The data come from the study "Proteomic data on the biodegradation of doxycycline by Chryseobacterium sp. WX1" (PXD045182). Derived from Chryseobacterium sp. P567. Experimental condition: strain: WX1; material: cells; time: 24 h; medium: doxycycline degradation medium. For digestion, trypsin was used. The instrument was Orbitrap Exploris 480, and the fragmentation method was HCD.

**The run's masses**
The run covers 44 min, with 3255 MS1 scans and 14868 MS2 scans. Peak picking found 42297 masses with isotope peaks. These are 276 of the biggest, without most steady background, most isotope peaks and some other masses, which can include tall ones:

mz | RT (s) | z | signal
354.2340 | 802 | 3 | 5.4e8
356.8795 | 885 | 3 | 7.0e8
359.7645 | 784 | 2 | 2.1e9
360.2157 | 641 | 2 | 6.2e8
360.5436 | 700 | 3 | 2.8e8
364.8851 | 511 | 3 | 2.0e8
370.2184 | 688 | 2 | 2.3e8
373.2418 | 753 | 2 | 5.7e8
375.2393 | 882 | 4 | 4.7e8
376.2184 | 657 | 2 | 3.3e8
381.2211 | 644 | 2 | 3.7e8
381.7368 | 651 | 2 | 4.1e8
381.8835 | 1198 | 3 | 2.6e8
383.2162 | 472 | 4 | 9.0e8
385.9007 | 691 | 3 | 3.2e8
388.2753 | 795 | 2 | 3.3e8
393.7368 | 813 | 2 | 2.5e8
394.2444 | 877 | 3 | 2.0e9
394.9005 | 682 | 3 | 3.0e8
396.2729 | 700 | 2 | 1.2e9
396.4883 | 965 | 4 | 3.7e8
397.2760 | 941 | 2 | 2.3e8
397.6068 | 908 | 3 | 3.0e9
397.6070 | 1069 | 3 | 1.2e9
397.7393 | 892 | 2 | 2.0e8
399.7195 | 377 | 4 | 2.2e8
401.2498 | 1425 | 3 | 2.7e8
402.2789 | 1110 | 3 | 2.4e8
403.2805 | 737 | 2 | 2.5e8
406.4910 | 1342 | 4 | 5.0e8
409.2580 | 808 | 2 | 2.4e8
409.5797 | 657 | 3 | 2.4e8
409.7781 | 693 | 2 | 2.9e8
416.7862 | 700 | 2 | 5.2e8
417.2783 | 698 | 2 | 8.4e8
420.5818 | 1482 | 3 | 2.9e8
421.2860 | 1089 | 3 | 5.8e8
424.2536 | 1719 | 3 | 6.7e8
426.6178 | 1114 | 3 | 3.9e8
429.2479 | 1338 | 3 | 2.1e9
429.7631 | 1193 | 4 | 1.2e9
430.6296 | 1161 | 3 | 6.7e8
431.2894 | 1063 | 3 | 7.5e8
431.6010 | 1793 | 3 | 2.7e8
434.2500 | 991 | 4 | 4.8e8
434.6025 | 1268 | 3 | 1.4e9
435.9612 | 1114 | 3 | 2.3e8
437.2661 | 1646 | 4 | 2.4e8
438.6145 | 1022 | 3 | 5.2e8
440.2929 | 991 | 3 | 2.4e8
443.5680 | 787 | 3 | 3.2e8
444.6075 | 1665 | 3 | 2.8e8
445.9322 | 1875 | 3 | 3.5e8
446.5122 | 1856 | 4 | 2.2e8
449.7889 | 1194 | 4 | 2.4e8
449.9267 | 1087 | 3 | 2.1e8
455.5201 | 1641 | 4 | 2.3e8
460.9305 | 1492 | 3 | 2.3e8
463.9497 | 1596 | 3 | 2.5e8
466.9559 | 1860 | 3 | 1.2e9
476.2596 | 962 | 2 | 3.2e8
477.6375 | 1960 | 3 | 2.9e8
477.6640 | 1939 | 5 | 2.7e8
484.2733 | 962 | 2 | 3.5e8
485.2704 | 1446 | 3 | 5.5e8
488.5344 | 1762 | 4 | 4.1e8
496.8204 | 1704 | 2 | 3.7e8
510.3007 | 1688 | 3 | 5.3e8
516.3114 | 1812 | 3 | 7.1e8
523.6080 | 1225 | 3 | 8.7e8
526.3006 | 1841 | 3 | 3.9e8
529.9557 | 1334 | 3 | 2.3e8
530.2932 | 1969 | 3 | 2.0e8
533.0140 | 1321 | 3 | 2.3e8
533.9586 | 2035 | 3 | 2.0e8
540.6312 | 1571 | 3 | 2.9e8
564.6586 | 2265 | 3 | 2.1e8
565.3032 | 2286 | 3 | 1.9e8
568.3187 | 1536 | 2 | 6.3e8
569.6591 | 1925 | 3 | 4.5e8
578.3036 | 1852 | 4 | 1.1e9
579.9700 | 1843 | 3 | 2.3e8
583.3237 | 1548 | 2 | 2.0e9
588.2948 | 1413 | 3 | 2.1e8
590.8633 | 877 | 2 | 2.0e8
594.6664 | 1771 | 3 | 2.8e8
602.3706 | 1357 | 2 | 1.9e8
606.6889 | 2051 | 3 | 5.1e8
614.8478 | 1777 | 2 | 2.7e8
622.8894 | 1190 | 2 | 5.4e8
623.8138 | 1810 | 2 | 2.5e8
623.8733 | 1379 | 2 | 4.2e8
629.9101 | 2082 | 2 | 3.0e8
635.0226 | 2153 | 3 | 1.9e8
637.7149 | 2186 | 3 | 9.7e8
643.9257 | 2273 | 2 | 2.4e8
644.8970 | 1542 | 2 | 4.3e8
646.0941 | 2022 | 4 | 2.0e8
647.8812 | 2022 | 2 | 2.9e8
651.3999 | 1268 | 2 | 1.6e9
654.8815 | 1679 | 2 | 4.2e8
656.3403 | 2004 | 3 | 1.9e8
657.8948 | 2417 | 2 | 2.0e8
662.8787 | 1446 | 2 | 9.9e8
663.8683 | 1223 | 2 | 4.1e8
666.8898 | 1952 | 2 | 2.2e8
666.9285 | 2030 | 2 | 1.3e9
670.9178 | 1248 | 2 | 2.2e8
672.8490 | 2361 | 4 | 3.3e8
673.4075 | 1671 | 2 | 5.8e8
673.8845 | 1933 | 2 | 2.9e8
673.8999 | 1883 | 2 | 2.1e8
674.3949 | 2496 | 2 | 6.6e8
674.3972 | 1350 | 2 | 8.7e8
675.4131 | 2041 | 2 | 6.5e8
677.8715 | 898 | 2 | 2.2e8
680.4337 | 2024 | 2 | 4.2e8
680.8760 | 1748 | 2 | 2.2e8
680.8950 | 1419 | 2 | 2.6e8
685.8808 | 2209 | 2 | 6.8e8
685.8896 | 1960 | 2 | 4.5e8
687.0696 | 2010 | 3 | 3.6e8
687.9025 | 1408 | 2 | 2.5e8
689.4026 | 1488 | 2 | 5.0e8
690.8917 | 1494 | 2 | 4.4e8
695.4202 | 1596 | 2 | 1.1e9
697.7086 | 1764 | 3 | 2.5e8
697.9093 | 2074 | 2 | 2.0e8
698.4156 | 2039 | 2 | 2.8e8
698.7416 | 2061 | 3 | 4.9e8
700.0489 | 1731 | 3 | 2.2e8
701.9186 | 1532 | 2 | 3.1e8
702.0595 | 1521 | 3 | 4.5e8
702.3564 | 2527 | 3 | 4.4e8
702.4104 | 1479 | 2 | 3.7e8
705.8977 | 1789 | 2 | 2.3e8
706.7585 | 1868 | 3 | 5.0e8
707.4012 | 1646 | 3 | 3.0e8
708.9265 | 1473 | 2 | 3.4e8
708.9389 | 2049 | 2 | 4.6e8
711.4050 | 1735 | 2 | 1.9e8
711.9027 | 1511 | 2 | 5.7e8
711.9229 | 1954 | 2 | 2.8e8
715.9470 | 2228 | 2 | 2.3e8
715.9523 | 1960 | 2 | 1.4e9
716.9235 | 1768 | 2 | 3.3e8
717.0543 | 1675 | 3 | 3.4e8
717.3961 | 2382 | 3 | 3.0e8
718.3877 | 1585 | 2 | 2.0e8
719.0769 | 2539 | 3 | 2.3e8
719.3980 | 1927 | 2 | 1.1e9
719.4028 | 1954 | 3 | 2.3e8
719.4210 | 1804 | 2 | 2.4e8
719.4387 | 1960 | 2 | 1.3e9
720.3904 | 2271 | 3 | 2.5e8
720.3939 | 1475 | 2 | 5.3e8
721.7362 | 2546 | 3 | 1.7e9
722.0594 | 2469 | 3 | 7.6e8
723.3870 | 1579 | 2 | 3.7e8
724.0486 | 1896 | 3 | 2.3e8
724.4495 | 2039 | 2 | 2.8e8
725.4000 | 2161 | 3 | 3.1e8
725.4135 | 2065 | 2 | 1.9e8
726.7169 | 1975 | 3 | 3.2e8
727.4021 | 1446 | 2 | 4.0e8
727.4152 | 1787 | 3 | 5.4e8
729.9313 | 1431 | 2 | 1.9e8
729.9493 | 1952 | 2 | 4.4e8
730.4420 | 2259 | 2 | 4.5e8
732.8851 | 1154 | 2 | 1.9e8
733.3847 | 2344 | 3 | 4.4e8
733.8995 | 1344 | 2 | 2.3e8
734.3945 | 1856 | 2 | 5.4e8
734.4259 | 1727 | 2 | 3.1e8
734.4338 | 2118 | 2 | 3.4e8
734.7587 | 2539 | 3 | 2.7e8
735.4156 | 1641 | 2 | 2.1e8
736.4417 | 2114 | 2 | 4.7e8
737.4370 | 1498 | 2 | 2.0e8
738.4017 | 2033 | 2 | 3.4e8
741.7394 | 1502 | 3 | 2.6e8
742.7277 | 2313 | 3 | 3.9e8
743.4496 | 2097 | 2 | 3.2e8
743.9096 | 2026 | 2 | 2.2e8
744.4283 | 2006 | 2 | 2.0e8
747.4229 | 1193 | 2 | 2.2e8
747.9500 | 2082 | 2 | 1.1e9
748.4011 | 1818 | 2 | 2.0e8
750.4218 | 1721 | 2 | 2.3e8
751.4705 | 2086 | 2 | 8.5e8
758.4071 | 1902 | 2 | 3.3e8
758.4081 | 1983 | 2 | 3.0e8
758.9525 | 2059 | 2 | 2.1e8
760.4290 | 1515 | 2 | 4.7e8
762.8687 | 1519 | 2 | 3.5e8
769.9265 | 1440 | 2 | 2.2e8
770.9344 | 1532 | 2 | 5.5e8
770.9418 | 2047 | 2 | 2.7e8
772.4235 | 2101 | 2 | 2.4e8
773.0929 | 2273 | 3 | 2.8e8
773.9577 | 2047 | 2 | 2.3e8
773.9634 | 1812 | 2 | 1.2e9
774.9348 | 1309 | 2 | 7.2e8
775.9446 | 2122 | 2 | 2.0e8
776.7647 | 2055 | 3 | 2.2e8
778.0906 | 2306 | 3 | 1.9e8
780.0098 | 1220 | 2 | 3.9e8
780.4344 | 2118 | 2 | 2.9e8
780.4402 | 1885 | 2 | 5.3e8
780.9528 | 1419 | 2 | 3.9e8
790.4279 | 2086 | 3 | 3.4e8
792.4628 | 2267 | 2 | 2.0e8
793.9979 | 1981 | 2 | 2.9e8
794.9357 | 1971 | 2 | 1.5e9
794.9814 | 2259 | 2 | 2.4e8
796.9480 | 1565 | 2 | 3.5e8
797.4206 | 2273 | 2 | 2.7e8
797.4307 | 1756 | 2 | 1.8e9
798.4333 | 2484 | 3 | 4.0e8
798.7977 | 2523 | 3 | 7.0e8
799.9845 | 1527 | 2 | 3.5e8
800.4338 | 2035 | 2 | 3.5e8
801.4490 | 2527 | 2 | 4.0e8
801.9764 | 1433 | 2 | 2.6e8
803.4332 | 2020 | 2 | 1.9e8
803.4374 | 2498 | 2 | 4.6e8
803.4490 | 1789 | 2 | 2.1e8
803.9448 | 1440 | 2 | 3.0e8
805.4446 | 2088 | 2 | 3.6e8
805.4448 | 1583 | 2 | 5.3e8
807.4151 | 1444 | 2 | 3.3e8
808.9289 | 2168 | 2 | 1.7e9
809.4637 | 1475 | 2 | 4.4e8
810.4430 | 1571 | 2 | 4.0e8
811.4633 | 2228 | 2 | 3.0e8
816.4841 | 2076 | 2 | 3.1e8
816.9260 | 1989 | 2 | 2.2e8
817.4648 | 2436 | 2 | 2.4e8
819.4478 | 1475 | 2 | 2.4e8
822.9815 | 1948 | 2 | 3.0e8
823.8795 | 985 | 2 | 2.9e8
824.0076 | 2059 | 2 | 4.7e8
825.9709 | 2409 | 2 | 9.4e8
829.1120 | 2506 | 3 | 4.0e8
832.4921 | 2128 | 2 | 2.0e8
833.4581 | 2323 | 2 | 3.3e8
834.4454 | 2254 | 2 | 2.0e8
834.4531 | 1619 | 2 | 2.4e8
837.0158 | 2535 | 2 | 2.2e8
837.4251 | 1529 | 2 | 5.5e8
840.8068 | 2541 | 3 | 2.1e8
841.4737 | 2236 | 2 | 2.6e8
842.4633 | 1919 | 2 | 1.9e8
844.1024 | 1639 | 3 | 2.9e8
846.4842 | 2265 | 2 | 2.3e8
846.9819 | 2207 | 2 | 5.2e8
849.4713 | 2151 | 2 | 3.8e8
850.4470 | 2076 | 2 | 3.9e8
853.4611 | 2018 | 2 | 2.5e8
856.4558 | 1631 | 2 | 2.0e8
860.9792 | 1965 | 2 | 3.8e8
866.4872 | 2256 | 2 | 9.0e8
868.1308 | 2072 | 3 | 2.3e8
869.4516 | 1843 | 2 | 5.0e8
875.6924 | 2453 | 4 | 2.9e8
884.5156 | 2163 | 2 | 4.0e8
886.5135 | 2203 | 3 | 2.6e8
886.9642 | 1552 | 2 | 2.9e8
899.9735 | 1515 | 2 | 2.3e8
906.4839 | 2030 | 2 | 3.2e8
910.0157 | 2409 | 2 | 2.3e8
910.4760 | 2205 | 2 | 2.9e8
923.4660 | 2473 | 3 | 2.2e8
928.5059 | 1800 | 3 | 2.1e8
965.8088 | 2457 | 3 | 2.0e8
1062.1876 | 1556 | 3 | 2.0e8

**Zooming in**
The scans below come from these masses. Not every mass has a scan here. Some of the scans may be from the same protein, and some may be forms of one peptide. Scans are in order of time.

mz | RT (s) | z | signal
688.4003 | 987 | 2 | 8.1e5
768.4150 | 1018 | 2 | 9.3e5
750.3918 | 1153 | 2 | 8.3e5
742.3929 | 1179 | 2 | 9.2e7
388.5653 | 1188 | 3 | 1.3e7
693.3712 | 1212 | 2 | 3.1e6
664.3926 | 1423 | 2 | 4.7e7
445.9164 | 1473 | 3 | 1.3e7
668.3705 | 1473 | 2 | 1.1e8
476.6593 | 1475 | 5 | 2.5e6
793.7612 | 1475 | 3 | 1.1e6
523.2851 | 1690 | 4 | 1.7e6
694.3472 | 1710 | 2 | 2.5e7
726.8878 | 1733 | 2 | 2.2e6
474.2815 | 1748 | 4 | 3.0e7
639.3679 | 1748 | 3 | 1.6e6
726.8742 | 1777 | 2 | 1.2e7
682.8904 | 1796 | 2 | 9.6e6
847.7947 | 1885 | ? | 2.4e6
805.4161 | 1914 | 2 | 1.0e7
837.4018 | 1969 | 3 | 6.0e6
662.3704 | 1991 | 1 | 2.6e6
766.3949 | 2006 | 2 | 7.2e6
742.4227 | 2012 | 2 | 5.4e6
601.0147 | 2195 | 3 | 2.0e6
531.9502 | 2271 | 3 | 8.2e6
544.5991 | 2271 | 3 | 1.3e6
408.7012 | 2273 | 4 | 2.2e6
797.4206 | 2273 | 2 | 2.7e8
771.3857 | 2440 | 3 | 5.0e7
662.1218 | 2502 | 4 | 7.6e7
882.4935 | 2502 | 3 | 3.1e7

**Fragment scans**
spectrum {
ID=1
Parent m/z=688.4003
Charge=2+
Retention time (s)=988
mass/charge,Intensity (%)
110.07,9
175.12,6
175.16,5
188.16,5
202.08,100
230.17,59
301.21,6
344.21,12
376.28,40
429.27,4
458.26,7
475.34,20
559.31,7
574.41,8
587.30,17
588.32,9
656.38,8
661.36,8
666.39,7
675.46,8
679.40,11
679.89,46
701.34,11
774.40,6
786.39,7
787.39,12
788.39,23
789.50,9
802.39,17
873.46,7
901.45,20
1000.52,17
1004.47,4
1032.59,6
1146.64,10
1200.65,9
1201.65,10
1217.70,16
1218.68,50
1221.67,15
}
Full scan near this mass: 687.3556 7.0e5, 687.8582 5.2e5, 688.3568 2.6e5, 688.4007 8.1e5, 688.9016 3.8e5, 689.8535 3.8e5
Best hit: [TMT6plex]-NNENTVVK[TMT6plex] [0.99]
From: PKD domain-containing protein (EU348_11675, A0A411DN53, Chryseobacterium indologenes)
Fragment assignments: 230.17 is tag ion; 344.21 is b(1); 376.28 is y(1); 458.26 is b(2); 475.34 is y(2); 559.31 is a(3); 574.41 is y(3); 587.30 is b(3); 675.46 is y(4); 679.40 is parent-18^2; 679.89 is parent-17^2; 701.34 is b(4); 774.40 is a(5); 789.50 is y(5); 802.39 is b(5); 873.46 is a(6); 901.45 is b(6); 1000.52 is b(7); 1032.59 is y(7)

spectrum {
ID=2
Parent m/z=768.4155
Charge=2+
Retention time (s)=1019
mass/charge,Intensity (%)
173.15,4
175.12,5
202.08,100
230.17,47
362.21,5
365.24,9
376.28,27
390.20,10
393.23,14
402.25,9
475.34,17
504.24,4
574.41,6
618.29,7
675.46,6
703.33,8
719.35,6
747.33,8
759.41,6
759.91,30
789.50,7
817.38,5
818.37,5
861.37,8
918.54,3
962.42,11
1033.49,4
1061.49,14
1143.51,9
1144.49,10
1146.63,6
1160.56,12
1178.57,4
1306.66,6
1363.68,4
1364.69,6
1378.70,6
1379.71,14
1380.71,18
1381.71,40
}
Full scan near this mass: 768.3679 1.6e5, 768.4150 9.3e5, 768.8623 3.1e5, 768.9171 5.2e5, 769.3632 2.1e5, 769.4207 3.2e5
Relative to scan 1, this peptide measures about 160.03 Da heavier. The peaks in common include scan 1's y(1), y(2), y(3), y(4) and y(5). Shifted by that mass: scan 1's b(1) to 504.24 (b(2) here), b(2) to 618.29 (b(3) here), b(3) to 747.33 (b(4) here), b(4) to 861.37 (b(5) here), b(5) to 962.42 (b(6) here).
Best hit: [TMT6plex]-C[Carbamidomethyl]NNENTVVK[TMT6plex] [0.99]
From: PKD domain-containing protein (EU348_11675, A0A411DN53, Chryseobacterium indologenes)
Fragment assignments: 230.17 is tag ion; 362.21 is a(1); 376.28 is y(1); 390.20 is b(1); 475.34 is y(2); 504.24 is b(2); 574.41 is y(3); 618.29 is b(3); 675.46 is y(4); 747.33 is b(4); 759.41 is parent-18^2; 759.91 is parent-17^2; 789.50 is y(5); 861.37 is b(5); 918.54 is y(6); 962.42 is b(6); 1033.49 is a(7); 1061.49 is b(7); 1146.63 is y(8); 1160.56 is b(8)

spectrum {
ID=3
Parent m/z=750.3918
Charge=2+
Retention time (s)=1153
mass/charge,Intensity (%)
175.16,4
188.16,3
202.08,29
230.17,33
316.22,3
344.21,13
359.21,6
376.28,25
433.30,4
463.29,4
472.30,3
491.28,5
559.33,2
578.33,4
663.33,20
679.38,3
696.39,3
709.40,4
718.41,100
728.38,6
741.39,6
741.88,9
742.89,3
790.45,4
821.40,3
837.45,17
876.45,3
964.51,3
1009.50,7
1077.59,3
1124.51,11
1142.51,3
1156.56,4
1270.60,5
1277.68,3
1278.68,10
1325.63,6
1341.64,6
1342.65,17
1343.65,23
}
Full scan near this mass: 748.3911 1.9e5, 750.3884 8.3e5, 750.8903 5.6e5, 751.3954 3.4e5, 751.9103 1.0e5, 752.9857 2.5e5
Best hit: [TMT6plex]-NFGDGTTSDK[TMT6plex] [0.99]
From: PKD domain-containing protein (EU348_11675, A0A411DN53, Chryseobacterium indologenes)
Fragment assignments: 230.17 is tag ion; 316.22 is a(1); 344.21 is b(1); 376.28 is y(1); 463.29 is a(2); 491.28 is b(2); 578.33 is y(3); 663.33 is b(4); 679.38 is y(4); 741.39 is parent-18^2; 741.88 is parent-17^2; 821.40 is b(6); 837.45 is y(6); 1124.51 is b(9); 1156.56 is y(9)

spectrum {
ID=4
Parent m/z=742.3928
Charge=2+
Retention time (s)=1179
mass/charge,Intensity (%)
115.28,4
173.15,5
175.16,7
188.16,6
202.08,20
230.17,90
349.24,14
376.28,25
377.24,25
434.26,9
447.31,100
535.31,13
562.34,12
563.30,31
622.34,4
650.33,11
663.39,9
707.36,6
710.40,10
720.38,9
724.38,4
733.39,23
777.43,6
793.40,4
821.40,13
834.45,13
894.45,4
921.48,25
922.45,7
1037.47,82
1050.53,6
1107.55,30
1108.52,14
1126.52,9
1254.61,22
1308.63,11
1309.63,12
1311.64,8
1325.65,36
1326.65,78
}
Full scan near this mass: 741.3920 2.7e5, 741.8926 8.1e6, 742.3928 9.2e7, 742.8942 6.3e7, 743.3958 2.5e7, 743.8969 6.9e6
Best hit: [TMT6plex]-FGESGNTDAK[TMT6plex] [0.99]
From: PKD domain-containing protein (EU348_11675, A0A411DN53, Chryseobacterium indologenes)
Fragment assignments: 230.17 is tag ion; 349.24 is a(1); 376.28 is y(1); 377.24 is b(1); 434.26 is b(2); 447.31 is y(2); 535.31 is a(3); 562.34 is y(3); 563.30 is b(3); 622.34 is a(4); 650.33 is b(4); 663.39 is y(4); 707.36 is b(5); 733.39 is parent-18^2; 777.43 is y(5); 793.40 is a(6); 821.40 is b(6); 834.45 is y(6); 894.45 is a(7); 921.48 is y(7); 922.45 is b(7); 1037.47 is b(8); 1050.53 is y(8); 1107.55 is y(9); 1108.52 is b(9)

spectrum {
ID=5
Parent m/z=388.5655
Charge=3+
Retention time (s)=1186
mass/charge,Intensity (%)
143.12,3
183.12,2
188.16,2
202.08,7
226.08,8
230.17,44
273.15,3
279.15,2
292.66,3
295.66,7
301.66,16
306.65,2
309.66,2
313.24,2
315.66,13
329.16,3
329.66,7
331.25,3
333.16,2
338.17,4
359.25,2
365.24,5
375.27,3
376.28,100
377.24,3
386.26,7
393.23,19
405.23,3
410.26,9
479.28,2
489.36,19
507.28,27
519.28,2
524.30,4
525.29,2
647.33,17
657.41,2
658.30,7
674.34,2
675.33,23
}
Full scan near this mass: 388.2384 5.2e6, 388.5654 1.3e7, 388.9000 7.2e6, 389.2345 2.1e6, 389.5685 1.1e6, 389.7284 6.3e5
Best hit: [TMT6plex]-MGAEGIK[TMT6plex] [0.70]
From: Small ribosomal subunit protein uS3 (rpsC, A0A1Z3W7F5, Chryseobacterium indologenes), if the peptide is right
Fragment assignments: 230.17 is tag ion; 359.25 is y(1)-17; 376.28 is y(1); 393.23 is y(6)-18^2; 489.36 is y(2); 647.33 is a(5); 657.41 is y(4)-18; 675.33 is b(5)

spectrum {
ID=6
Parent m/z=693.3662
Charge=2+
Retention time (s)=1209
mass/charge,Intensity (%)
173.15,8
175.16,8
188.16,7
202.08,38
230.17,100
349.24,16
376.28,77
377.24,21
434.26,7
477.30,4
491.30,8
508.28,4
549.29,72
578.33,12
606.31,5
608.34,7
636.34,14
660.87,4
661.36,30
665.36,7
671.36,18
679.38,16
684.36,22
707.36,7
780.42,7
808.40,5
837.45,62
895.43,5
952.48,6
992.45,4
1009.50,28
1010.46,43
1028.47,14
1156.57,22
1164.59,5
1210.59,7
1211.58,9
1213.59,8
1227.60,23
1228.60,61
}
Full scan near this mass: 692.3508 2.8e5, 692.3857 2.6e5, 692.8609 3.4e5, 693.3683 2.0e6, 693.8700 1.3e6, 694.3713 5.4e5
Against scan 3, this peptide measures about 114.05 Da lighter. The peaks in common include scan 3's y(1), y(3), y(4) and y(6). Shifted by that mass: that scan's b(4) to 549.29 (b(3) here), b(6) to 707.36 (b(5) here), b(9) to 1010.46 (b(8) here).
Best hit: [TMT6plex]-FGDGTTSDK[TMT6plex] [0.99]
From: PKD domain-containing protein (EU348_11675, A0A411DN53, Chryseobacterium indologenes)
Fragment assignments: 230.17 is tag ion; 349.24 is a(1); 376.28 is y(1); 377.24 is b(1); 434.26 is b(2); 491.30 is y(2); 549.29 is b(3); 578.33 is y(3); 606.31 is b(4); 679.38 is y(4); 684.36 is parent-18^2; 707.36 is b(5); 780.42 is y(5); 808.40 is b(6); 837.45 is y(6); 895.43 is b(7); 952.48 is y(7); 992.45 is b(8)-18; 1009.50 is y(8); 1010.46 is b(8)

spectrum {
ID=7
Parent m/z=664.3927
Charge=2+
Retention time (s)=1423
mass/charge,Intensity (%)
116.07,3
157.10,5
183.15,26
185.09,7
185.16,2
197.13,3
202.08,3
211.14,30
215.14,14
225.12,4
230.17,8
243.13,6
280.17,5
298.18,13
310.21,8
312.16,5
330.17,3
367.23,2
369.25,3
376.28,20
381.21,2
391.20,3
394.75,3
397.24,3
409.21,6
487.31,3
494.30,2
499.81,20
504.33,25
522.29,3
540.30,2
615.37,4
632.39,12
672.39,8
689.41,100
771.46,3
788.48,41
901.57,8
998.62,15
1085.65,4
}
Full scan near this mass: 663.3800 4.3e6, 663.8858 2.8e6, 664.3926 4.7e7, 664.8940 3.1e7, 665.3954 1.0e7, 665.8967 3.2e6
Best hit: ELSPLVGQQK[TMT6plex] [0.99]
From: Small ribosomal subunit protein uS3 (rpsC, A0A1Z3W7F5, Chryseobacterium indologenes)
Fragment assignments: 157.10 is internal VG; 183.15 is internal PL-28; 185.09 is internal SP; 211.14 is internal PL; 215.14 is a(2); 225.12 is b(2)-18; 230.17 is tag ion; 243.13 is b(2); 280.17 is internal LSP-18; 298.18 is internal LSP; 310.21 is internal PLV; 312.16 is b(3)-18; 330.17 is b(3); 367.23 is internal PLVG; 376.28 is y(1); 394.75 is y(5)^2; 397.24 is internal SPLV; 409.21 is b(4)-18; 487.31 is y(2)-17; 499.81 is y(7)^2; 504.33 is y(2); 522.29 is b(5)-18; 540.30 is b(5); 615.37 is y(3)-17; 632.39 is y(3); 672.39 is y(4)-17; 689.41 is y(4); 771.46 is y(5)-17; 788.48 is y(5); 901.57 is y(6); 998.62 is y(7); 1085.65 is y(8)

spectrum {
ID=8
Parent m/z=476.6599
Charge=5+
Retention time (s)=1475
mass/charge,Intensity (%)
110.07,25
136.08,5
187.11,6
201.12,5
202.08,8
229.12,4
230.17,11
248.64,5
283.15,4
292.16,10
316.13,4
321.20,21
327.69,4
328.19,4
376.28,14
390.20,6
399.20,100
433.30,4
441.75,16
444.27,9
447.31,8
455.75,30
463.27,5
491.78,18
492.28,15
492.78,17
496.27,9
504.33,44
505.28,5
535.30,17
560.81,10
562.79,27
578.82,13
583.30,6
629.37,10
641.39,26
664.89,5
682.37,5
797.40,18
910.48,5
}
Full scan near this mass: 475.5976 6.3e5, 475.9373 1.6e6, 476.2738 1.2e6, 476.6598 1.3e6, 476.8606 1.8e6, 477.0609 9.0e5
Best hit: [TMT6plex]-EHSVDLVDVSSGGNIHGAK[TMT6plex] [0.99]
From: NADPH dehydrogenase NamA (namA, A0A411DJB1, Chryseobacterium indologenes)
Fragment assignments: 110.07 is imm(H); 187.11 is internal SV; 201.12 is internal DL-28; 229.12 is internal DL; 230.17 is tag ion; 248.64 is b(2)^2; 283.15 is b(3)-18^2; 292.16 is b(3)^2; 316.13 is internal SGGN; 321.20 is y(4)^2; 328.19 is internal VDL; 376.28 is y(1); 390.20 is b(5)-18^2; 399.20 is b(5)^2; 447.31 is y(2); 455.75 is b(6)^2; 463.27 is y(7)^2; 491.78 is y(8)^2; 496.27 is b(2); 504.33 is y(3); 505.28 is b(7)^2; 535.30 is y(9)^2; 562.79 is b(8)^2; 578.82 is y(10)^2; 583.30 is b(3); 641.39 is y(4); 682.37 is b(4); 797.40 is b(5); 910.48 is b(6)

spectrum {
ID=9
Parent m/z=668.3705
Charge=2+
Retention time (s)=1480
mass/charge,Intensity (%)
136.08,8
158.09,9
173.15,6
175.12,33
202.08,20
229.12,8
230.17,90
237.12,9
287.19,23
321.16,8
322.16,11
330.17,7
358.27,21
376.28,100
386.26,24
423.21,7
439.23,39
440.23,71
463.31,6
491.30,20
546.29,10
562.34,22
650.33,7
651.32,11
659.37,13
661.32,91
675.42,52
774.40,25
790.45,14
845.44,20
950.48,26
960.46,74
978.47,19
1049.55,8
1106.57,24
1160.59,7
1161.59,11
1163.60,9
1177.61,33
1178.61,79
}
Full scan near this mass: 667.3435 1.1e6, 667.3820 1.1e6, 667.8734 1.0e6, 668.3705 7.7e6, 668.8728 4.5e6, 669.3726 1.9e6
Best hit: [TMT6plex]-GVC[Carbamidomethyl]DLADK[TMT6plex] [0.99]
From: 2-amino-3-ketobutyrate coenzyme A ligase (kbl, A0A0N1KTB3, Chryseobacterium indologenes)
Fragment assignments: 229.12 is internal DL; 230.17 is tag ion; 287.19 is b(1); 358.27 is a(2); 376.28 is y(1); 386.26 is b(2); 491.30 is y(2); 546.29 is b(3); 562.34 is y(3); 659.37 is parent-18^2; 661.32 is b(4); 675.42 is y(4); 774.40 is b(5); 790.45 is y(5); 845.44 is b(6); 950.48 is y(6); 960.46 is b(7); 1049.55 is y(7)

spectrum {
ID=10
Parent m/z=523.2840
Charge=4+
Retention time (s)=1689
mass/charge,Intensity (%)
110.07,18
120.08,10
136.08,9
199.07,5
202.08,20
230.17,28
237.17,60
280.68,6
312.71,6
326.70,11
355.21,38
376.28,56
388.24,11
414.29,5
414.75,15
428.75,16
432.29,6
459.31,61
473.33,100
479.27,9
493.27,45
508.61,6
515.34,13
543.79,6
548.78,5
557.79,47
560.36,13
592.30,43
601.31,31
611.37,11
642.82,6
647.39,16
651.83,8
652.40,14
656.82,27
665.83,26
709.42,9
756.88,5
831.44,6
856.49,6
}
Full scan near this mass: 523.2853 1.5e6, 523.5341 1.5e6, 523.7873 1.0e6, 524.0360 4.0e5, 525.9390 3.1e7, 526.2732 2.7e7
Best hit: [TMT6plex]-LATHGFEESELSSPK[TMT6plex] [0.99]
From: Type 1 glutamine amidotransferase (EU348_09865, A0A411DM82, Chryseobacterium indologenes)
Fragment assignments: 110.07 is imm(H); 120.08 is imm(F); 230.17 is tag ion; 237.17 is y(2)^2; 280.68 is y(3)^2; 326.70 is b(4)^2; 355.21 is b(5)^2; 376.28 is y(1); 414.29 is b(2); 428.75 is b(6)^2; 473.33 is y(2); 493.27 is b(7)^2; 515.34 is b(3); 548.78 is b(8)-18^2; 557.79 is b(8)^2; 560.36 is y(3); 592.30 is b(9)-18^2; 601.31 is b(9)^2; 647.39 is y(4); 652.40 is b(4); 656.82 is b(10)-18^2; 665.83 is b(10)^2; 709.42 is b(5); 756.88 is b(12)-18^2; 856.49 is b(6)

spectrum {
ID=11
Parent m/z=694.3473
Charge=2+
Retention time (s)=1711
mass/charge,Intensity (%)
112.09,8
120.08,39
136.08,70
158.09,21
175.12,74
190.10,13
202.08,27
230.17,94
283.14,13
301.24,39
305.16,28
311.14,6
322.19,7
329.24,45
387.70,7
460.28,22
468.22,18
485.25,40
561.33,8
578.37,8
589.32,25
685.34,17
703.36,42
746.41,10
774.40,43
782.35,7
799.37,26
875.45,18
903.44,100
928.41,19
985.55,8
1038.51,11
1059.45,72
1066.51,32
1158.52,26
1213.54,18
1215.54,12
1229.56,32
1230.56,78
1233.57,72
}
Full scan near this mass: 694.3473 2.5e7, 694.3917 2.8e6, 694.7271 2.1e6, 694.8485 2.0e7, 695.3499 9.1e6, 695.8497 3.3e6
Best hit: [TMT6plex]-VMENAEYFR [0.99]
From: 2-amino-3-ketobutyrate coenzyme A ligase (kbl, A0A0N1KTB3, Chryseobacterium indologenes)
Fragment assignments: 112.09 is imm(R-17); 120.08 is imm(F); 136.08 is imm(Y); 158.09 is y(1)-17; 175.12 is y(1); 230.17 is tag ion; 283.14 is internal YF-28; 301.24 is a(1); 305.16 is y(2)-17; 311.14 is internal YF; 322.19 is y(2); 329.24 is b(1); 460.28 is b(2); 468.22 is y(3)-17; 485.25 is y(3); 561.33 is a(3); 589.32 is b(3); 685.34 is y(5); 703.36 is b(4); 746.41 is a(5); 774.40 is b(5); 782.35 is y(6)-17; 799.37 is y(6); 875.45 is a(6); 903.44 is b(6); 928.41 is y(7); 1038.51 is a(7); 1059.45 is y(8); 1066.51 is b(7)

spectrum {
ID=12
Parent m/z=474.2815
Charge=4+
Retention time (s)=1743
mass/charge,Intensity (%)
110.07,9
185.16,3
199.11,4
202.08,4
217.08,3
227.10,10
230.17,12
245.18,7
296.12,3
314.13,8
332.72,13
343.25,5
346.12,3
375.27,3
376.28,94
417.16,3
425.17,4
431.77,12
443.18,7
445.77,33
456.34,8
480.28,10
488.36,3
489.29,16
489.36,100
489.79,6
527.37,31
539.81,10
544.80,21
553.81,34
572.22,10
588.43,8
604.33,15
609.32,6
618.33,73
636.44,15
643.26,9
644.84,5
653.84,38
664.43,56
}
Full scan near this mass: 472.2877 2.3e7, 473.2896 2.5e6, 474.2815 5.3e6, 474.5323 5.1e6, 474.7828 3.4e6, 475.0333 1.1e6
Best hit: [TMT6plex]-LIAHPESEEAVLK[TMT6plex] [0.99]
From: Quinolinate synthase (nadA, A0A3G5Z0E3, Chryseobacterium indologenes)
Fragment assignments: 110.07 is imm(H); 199.11 is internal PE-28; 217.08 is internal ES; 227.10 is internal PE; 230.17 is tag ion; 245.18 is y(2)^2; 296.12 is internal PES-18; 314.13 is internal PES; 332.72 is b(4)^2; 343.25 is b(1); 346.12 is internal ESE; 376.28 is y(1); 417.16 is internal SEEA; 443.18 is internal PESE; 445.77 is b(6)^2; 456.34 is b(2); 480.28 is b(7)-18^2; 489.36 is y(2); 527.37 is b(3); 544.80 is b(8)-18^2; 553.81 is b(8)^2; 572.22 is internal PESEE; 588.43 is y(3); 609.32 is b(9)-18^2; 618.33 is b(9)^2; 636.44 is a(4); 643.26 is internal PESEEA; 644.84 is b(10)-18^2; 653.84 is b(10)^2; 664.43 is b(4)

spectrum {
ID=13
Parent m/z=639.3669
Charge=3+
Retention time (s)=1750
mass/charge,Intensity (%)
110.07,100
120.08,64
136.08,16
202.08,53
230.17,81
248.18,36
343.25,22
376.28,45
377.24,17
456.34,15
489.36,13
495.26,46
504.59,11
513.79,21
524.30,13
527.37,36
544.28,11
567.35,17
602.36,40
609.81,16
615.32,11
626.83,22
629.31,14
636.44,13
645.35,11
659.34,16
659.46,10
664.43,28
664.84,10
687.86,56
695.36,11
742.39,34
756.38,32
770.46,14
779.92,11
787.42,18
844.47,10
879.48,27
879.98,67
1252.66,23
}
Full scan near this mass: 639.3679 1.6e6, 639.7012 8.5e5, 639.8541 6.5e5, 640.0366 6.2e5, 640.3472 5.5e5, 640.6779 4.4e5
Compared with scan 12, the neutral mass is about 21.98 Da heavier. Shared peaks include scan 12's b(1), b(2), b(3), b(4), y(1) and y(2). Shifted by that mass, divided by the ion's charge: that scan's b(9)^2 to 629.31, b(10)^2 to 664.84.
Best hit: [TMT6plex]-LIAHPESEEAVLK[TMT6plex] with a sodium ion in place of a proton (+21.982 Da) (unlocalised) [0.90]
From: Quinolinate synthase (nadA, A0A3G5Z0E3, Chryseobacterium indologenes)
Fragment assignments: 110.07 is imm(H); 230.17 is tag ion; 343.25 is b(1); 376.28 is y(1); 456.34 is b(2); 489.36 is y(2); 513.79 is y(7)^2; 527.37 is b(3); 626.83 is y(9)^2; 629.31 is b(9)^2; 636.44 is a(4); 659.46 is y(4); 664.43 is b(4); 664.84 is b(10)^2; 695.36 is y(10)^2; 787.42 is y(12)^2; 1252.66 is y(9)

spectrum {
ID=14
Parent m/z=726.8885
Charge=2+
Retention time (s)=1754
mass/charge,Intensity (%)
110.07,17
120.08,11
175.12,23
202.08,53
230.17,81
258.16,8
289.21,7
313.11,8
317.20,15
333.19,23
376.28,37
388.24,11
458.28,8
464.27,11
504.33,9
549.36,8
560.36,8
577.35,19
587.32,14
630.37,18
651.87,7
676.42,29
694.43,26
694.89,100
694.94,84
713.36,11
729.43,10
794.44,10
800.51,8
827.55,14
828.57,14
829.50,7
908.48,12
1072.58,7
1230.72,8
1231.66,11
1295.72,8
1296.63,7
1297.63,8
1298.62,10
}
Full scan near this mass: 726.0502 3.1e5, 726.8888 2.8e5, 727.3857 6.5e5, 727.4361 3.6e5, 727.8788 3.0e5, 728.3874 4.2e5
Best hit: [TMT6plex]-GFVFNNPNASR at M+1 [0.40]
From: Iron-sulfur cluster assembly accessory protein (EG352_15670, A0A1Z3W6M3, Chryseobacterium indologenes), if the peptide is right
Fragment assignments: 120.08 is imm(F); 175.12 is y(1); 230.17 is tag ion; 333.19 is y(3); 794.44 is b(5); 908.48 is b(6)

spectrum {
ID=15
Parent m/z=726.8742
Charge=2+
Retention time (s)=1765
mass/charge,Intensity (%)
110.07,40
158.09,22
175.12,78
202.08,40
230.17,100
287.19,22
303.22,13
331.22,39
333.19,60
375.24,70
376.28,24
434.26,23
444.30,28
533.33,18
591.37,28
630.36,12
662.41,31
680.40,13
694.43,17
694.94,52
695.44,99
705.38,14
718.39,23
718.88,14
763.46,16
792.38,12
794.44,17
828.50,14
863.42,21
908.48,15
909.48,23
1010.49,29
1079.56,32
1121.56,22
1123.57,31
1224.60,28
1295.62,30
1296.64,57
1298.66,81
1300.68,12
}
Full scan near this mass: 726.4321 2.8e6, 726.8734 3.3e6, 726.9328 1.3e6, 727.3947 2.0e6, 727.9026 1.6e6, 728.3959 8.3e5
Best hit: [TMT6plex]-GFVFNNPN[Deamidated]ASR [0.99]
From: Iron-sulfur cluster assembly accessory protein (EG352_15670, A0A1Z3W6M3, Chryseobacterium indologenes)
Fragment assignments: 158.09 is y(1)-17; 175.12 is y(1); 230.17 is tag ion; 287.19 is b(1); 333.19 is y(3); 434.26 is b(2); 533.33 is b(3); 680.40 is b(4); 794.44 is b(5); 908.48 is b(6)

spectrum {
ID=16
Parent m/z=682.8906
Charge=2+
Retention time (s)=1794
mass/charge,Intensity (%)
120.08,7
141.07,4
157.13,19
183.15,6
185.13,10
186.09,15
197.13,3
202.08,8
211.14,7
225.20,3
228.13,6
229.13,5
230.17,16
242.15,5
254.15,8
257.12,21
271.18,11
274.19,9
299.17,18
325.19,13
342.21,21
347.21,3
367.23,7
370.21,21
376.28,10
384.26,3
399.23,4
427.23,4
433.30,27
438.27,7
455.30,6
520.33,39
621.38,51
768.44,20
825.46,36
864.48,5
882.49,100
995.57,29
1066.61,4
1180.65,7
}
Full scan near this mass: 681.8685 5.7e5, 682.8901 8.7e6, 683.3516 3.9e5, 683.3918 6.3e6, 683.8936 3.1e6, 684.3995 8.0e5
Best hit: ALGGALGGFTSGK[TMT6plex] [0.99]
From: 2-amino-3-ketobutyrate coenzyme A ligase (kbl, A0A0N1KTB3, Chryseobacterium indologenes)
Fragment assignments: 120.08 is imm(F); 157.13 is a(2); 185.13 is b(2); 186.09 is internal GGA; 228.13 is internal LGG; 230.17 is tag ion; 242.15 is b(3); 271.18 is a(4); 299.17 is b(4); 342.21 is a(5); 370.21 is b(5); 376.28 is y(1); 433.30 is y(2); 520.33 is y(3); 621.38 is y(4); 768.44 is y(5); 825.46 is y(6); 864.48 is y(7)-18; 882.49 is y(7); 995.57 is y(8); 1066.61 is y(9); 1180.65 is y(11)

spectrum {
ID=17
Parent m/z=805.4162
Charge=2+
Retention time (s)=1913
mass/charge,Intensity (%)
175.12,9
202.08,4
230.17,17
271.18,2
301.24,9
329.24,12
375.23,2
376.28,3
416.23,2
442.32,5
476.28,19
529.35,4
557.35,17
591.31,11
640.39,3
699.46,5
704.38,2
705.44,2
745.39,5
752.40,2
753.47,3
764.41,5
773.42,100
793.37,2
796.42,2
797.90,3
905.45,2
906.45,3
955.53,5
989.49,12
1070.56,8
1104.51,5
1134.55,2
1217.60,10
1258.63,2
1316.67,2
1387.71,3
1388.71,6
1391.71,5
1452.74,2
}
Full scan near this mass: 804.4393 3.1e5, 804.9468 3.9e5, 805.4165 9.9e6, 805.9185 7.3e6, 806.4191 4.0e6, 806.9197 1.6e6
Best hit: [TMT6plex]-VLDM[Oxidation]ISDDTSLR [0.99]
From: 2-amino-3-ketobutyrate coenzyme A ligase (kbl, A0A0N1KTB3, Chryseobacterium indologenes)
Fragment assignments: 175.12 is y(1); 230.17 is tag ion; 271.18 is y(2)-17; 301.24 is a(1); 329.24 is b(1); 375.23 is y(3); 442.32 is b(2); 476.28 is y(4); 529.35 is a(3); 557.35 is b(3); 591.31 is y(5); 640.39 is b(4)-64; 704.38 is b(4); 753.47 is b(5)-64; 773.42 is parent-64^2; 793.37 is y(7); 796.42 is parent-18^2; 906.45 is y(8); 955.53 is b(7)-64; 989.49 is y(9)-64; 1070.56 is b(8)-64; 1104.51 is y(10)-64; 1134.55 is b(8); 1217.60 is b(9)-18; 1258.63 is b(10)-64

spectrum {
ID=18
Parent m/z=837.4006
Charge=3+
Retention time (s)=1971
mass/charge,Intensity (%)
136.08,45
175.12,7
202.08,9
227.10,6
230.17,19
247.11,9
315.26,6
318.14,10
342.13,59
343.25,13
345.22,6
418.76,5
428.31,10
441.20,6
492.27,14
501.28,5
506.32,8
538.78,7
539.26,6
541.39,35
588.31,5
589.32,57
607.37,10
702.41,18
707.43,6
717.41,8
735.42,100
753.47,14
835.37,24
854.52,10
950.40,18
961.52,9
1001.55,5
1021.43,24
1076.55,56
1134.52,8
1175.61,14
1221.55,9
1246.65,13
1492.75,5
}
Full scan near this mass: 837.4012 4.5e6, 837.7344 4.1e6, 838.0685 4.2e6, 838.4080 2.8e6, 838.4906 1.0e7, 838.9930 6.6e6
Best hit: [TMT6plex]-VVLPDTM[Oxidation]AGC[Carbamidomethyl]SLADGC[Carbamidomethyl]SGEGLR [0.99]
From: Quinolinate synthase (nadA, A0A3G5Z0E3, Chryseobacterium indologenes)
Fragment assignments: 175.12 is y(1); 230.17 is tag ion; 345.22 is y(3); 428.31 is b(2); 541.39 is b(3); 753.47 is b(5); 835.37 is y(8); 854.52 is b(6); 950.40 is y(9); 1001.55 is b(7); 1021.43 is y(10); 1134.52 is y(11); 1221.55 is y(12)

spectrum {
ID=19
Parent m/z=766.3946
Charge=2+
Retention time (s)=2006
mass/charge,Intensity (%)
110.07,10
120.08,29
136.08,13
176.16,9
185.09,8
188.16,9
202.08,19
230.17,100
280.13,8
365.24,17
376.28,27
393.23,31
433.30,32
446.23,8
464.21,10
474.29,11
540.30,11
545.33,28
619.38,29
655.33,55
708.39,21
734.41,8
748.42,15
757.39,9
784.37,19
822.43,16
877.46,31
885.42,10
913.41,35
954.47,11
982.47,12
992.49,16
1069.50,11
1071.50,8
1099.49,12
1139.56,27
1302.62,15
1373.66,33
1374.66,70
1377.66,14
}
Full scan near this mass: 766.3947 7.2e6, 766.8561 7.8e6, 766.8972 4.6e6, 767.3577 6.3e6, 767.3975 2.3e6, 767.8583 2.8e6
Best hit: [TMT6plex]-YFDEEWGK[TMT6plex] [0.99]
From: Polyamine aminopropyltransferase (speE, A0A411DND5, Chryseobacterium indologenes)
Fragment assignments: 120.08 is imm(F); 136.08 is imm(Y); 230.17 is tag ion; 365.24 is a(1); 376.28 is y(1); 393.23 is b(1); 433.30 is y(2); 540.30 is b(2); 619.38 is y(3); 655.33 is b(3); 748.42 is y(4); 757.39 is parent-18^2; 784.37 is b(4); 877.46 is y(5); 885.42 is a(5); 913.41 is b(5); 992.49 is y(6); 1071.50 is a(6); 1099.49 is b(6); 1139.56 is y(7)

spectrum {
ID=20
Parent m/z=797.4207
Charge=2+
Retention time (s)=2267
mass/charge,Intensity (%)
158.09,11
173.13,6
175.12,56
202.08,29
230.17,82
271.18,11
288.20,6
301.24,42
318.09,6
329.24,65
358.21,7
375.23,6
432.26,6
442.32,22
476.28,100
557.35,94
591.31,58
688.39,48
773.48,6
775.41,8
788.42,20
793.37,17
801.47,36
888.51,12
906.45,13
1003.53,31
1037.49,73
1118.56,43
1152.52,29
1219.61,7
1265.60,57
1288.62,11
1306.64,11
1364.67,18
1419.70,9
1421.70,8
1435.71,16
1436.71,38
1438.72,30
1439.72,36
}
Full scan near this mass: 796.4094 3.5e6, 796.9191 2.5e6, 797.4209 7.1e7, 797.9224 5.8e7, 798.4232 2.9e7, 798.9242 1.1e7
Compared with scan 17, this peptide measures about 15.99 Da lighter. Recurring here: that scan's b(2), b(3), y(1), y(3), y(4), y(5), y(7) and y(8). Moved by the same mass: that scan's b(4) to 688.39, b(8) to 1118.56.
Best hit: [TMT6plex]-VLDMISDDTSLR [0.99]
From: 2-amino-3-ketobutyrate coenzyme A ligase (kbl, A0A0N1KTB3, Chryseobacterium indologenes)
Fragment assignments: 158.09 is y(1)-17; 175.12 is y(1); 230.17 is tag ion; 271.18 is y(2)-17; 288.20 is y(2); 301.24 is a(1); 318.09 is internal SDD; 329.24 is b(1); 358.21 is y(3)-17; 375.23 is y(3); 442.32 is b(2); 476.28 is y(4); 557.35 is b(3); 591.31 is y(5); 688.39 is b(4); 773.48 is a(5); 788.42 is parent-18^2; 793.37 is y(7); 801.47 is b(5); 888.51 is b(6); 906.45 is y(8); 1003.53 is b(7); 1037.49 is y(9); 1118.56 is b(8); 1152.52 is y(10); 1219.61 is b(9); 1265.60 is y(11); 1288.62 is b(10)-18; 1306.64 is b(10)

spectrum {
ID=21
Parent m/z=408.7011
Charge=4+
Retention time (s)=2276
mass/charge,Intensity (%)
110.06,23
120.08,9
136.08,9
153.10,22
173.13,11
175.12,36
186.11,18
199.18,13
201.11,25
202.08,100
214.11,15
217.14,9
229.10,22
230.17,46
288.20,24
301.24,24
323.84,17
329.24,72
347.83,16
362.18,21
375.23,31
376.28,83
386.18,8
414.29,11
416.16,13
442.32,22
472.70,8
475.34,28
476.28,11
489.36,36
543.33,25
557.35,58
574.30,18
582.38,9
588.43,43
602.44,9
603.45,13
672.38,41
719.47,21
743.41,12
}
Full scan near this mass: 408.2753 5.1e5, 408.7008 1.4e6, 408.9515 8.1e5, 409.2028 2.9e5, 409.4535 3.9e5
Against scan 20, the neutral mass is about 37.95 Da heavier. Recurring here: that scan's b(1), b(2), b(3), y(1), y(2), y(3) and y(4).
Best hit: [TMT6plex]-VLDMISDDTSLR plus a calcium ion in place of two protons (+37.947 Da), site not determined [0.90]
From: 2-amino-3-ketobutyrate coenzyme A ligase (kbl, A0A0N1KTB3, Chryseobacterium indologenes)
Fragment assignments: 175.12 is y(1); 230.17 is tag ion; 288.20 is y(2); 301.24 is a(1); 329.24 is b(1); 375.23 is y(3); 416.16 is y(7)^2; 442.32 is b(2); 472.70 is y(8)^2; 476.28 is y(4); 557.35 is b(3)

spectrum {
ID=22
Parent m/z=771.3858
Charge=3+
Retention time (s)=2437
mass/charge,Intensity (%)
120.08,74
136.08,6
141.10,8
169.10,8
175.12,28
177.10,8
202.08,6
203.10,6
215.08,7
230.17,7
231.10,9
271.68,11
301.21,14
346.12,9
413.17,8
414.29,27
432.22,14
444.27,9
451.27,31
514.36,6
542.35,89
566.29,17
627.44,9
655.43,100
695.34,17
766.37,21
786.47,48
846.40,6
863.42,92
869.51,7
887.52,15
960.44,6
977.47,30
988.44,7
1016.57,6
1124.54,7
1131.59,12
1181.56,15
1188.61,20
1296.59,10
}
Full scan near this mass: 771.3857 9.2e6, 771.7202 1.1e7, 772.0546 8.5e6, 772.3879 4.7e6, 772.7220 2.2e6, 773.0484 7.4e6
Best hit: [TMT6plex]-AIQLMTEDGFNPAEDYIR [0.99]
From: Iron-sulfur cluster assembly accessory protein (EG352_15670, A0A1Z3W6M3, Chryseobacterium indologenes)
Fragment assignments: 120.08 is imm(F); 136.08 is imm(Y); 141.10 is internal PA-28; 169.10 is internal PA; 175.12 is y(1); 203.10 is internal TE-28; 230.17 is tag ion; 231.10 is internal TE; 301.21 is b(1); 346.12 is internal TED; 413.17 is internal PAED; 414.29 is b(2); 432.22 is y(7)^2; 451.27 is y(3); 514.36 is a(3); 542.35 is b(3); 566.29 is y(4); 627.44 is a(4); 655.43 is b(4); 695.34 is y(5); 766.37 is y(6); 786.47 is b(5); 846.40 is y(7)-17; 863.42 is y(7); 869.51 is b(6)-18; 887.52 is b(6); 960.44 is y(8)-17; 977.47 is y(8); 1016.57 is b(7); 1124.54 is y(9); 1131.59 is b(8); 1181.56 is y(10); 1188.61 is b(9); 1296.59 is y(11)

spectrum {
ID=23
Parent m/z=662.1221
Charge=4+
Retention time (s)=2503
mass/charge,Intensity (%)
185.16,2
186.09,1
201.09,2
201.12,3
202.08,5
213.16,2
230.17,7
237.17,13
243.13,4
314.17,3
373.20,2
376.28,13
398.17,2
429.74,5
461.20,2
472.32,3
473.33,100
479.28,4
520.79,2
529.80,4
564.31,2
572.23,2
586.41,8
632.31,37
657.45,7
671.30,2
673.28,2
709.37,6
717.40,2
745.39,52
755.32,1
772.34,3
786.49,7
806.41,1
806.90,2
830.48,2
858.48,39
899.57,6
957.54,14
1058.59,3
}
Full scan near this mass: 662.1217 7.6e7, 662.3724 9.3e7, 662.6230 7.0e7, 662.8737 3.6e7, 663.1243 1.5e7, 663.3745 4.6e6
Best hit: [TMT6plex]-AESDIIVTSSNAETVIEALPK[TMT6plex] [0.99]
From: Quinolinate synthase (nadA, A0A3G5Z0E3, Chryseobacterium indologenes)
Fragment assignments: 185.16 is internal IV-28; 186.09 is internal NA; 201.09 is internal AE; 201.12 is internal VT; 213.16 is internal IV; 230.17 is tag ion; 237.17 is y(2)^2; 243.13 is internal IE; 314.17 is internal IEA; 376.28 is y(1); 473.33 is y(2); 586.41 is y(3); 632.31 is b(4); 657.45 is y(4); 717.40 is a(5); 745.39 is b(5); 786.49 is y(5); 830.48 is a(6); 858.48 is b(6); 899.57 is y(6); 957.54 is b(7); 1058.59 is b(8)

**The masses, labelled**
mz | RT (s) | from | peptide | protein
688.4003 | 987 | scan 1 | [TMT6plex]-NNENTVVK[TMT6plex] | PKD domain-containing protein (A0A411DN53)
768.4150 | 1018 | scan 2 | [TMT6plex]-C[Carbamidomethyl]NNENTVVK[TMT6plex] | PKD domain-containing protein (A0A411DN53)
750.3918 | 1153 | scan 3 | [TMT6plex]-NFGDGTTSDK[TMT6plex] | PKD domain-containing protein (A0A411DN53)
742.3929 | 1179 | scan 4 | [TMT6plex]-FGESGNTDAK[TMT6plex] | PKD domain-containing protein (A0A411DN53)
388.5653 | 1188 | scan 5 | [TMT6plex]-MGAEGIK[TMT6plex] (uncertain) | rpsC, if the peptide is right
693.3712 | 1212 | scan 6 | [TMT6plex]-FGDGTTSDK[TMT6plex] | PKD domain-containing protein (A0A411DN53)
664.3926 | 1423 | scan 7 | ELSPLVGQQK[TMT6plex] | rpsC
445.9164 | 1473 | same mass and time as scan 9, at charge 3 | [TMT6plex]-GVC[Carbamidomethyl]DLADK[TMT6plex] | kbl
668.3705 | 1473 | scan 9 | [TMT6plex]-GVC[Carbamidomethyl]DLADK[TMT6plex] | kbl
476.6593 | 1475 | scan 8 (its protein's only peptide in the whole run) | [TMT6plex]-EHSVDLVDVSSGGNIHGAK[TMT6plex] | namA (rests on one peptide)
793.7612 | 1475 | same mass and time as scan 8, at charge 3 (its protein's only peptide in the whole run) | [TMT6plex]-EHSVDLVDVSSGGNIHGAK[TMT6plex] | namA (rests on one peptide)
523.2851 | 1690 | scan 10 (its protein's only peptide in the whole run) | [TMT6plex]-LATHGFEESELSSPK[TMT6plex] | Type 1 glutamine amidotransferase (A0A411DM82) (rests on one peptide)
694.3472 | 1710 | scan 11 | [TMT6plex]-VMENAEYFR | kbl
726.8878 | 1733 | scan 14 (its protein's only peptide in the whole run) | [TMT6plex]-GFVFNNPNASR at M+1 (only a guess) | Iron-sulfur cluster assembly accessory protein (A0A1Z3W6M3), if the peptide is right (rests on one peptide)
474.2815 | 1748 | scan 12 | [TMT6plex]-LIAHPESEEAVLK[TMT6plex] | nadA
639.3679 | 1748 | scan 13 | [TMT6plex]-LIAHPESEEAVLK[TMT6plex] + a sodium ion in place of a proton (+21.982 Da) (site open) | nadA
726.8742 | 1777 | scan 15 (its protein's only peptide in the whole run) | [TMT6plex]-GFVFNNPN[Deamidated]ASR | Iron-sulfur cluster assembly accessory protein (A0A1Z3W6M3) (rests on one peptide)
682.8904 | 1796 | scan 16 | ALGGALGGFTSGK[TMT6plex] | kbl
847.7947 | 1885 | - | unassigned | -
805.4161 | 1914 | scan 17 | [TMT6plex]-VLDM[Oxidation]ISDDTSLR | kbl
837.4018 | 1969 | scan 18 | [TMT6plex]-VVLPDTM[Oxidation]AGC[Carbamidomethyl]SLADGC[Carbamidomethyl]SGEGLR | nadA
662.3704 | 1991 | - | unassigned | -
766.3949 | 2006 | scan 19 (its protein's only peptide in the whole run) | [TMT6plex]-YFDEEWGK[TMT6plex] | speE (rests on one peptide)
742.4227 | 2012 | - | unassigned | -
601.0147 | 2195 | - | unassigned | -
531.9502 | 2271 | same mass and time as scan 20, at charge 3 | [TMT6plex]-VLDMISDDTSLR | kbl
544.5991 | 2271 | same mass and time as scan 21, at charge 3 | [TMT6plex]-VLDMISDDTSLR with a calcium ion in place of two protons (+37.947 Da) (unlocalised) | kbl
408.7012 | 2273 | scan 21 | [TMT6plex]-VLDMISDDTSLR + a calcium ion in place of two protons (+37.947 Da) (site open) | kbl
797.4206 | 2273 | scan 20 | [TMT6plex]-VLDMISDDTSLR | kbl
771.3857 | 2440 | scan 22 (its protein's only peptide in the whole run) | [TMT6plex]-AIQLMTEDGFNPAEDYIR | Iron-sulfur cluster assembly accessory protein (A0A1Z3W6M3) (rests on one peptide)
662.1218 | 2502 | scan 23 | [TMT6plex]-AESDIIVTSSNAETVIEALPK[TMT6plex] | nadA
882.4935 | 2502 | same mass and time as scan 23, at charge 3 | [TMT6plex]-AESDIIVTSSNAETVIEALPK[TMT6plex] | nadA

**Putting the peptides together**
- Scans 1, 2, 3, 4 and 6: 5 peptides of PKD domain-containing protein (EU348_11675, A0A411DN53, Chryseobacterium indologenes). These scans cover residues 70-79, 155-164 and 248-256 of its 303 residues.
- Scans 9, 11, 16, 17, 20 and 21: 4 peptides of 2-amino-3-ketobutyrate coenzyme A ligase (kbl, A0A0N1KTB3, Chryseobacterium indologenes). These scans cover residues 195-202, 245-257, 288-299 and 302-310 of its 398 residues.
- Scans 12, 13, 18 and 23: 3 peptides of Quinolinate synthase (nadA, A0A3G5Z0E3, Chryseobacterium indologenes). These scans cover residues 103-124, 147-167 and 221-233 of its 339 residues.
- Scans 15 and 22: 2 peptides of Iron-sulfur cluster assembly accessory protein (EG352_15670, A0A1Z3W6M3, Chryseobacterium indologenes). These scans cover residues 12-29 and 89-99 of its 109 residues. Scan 14 may belong here too.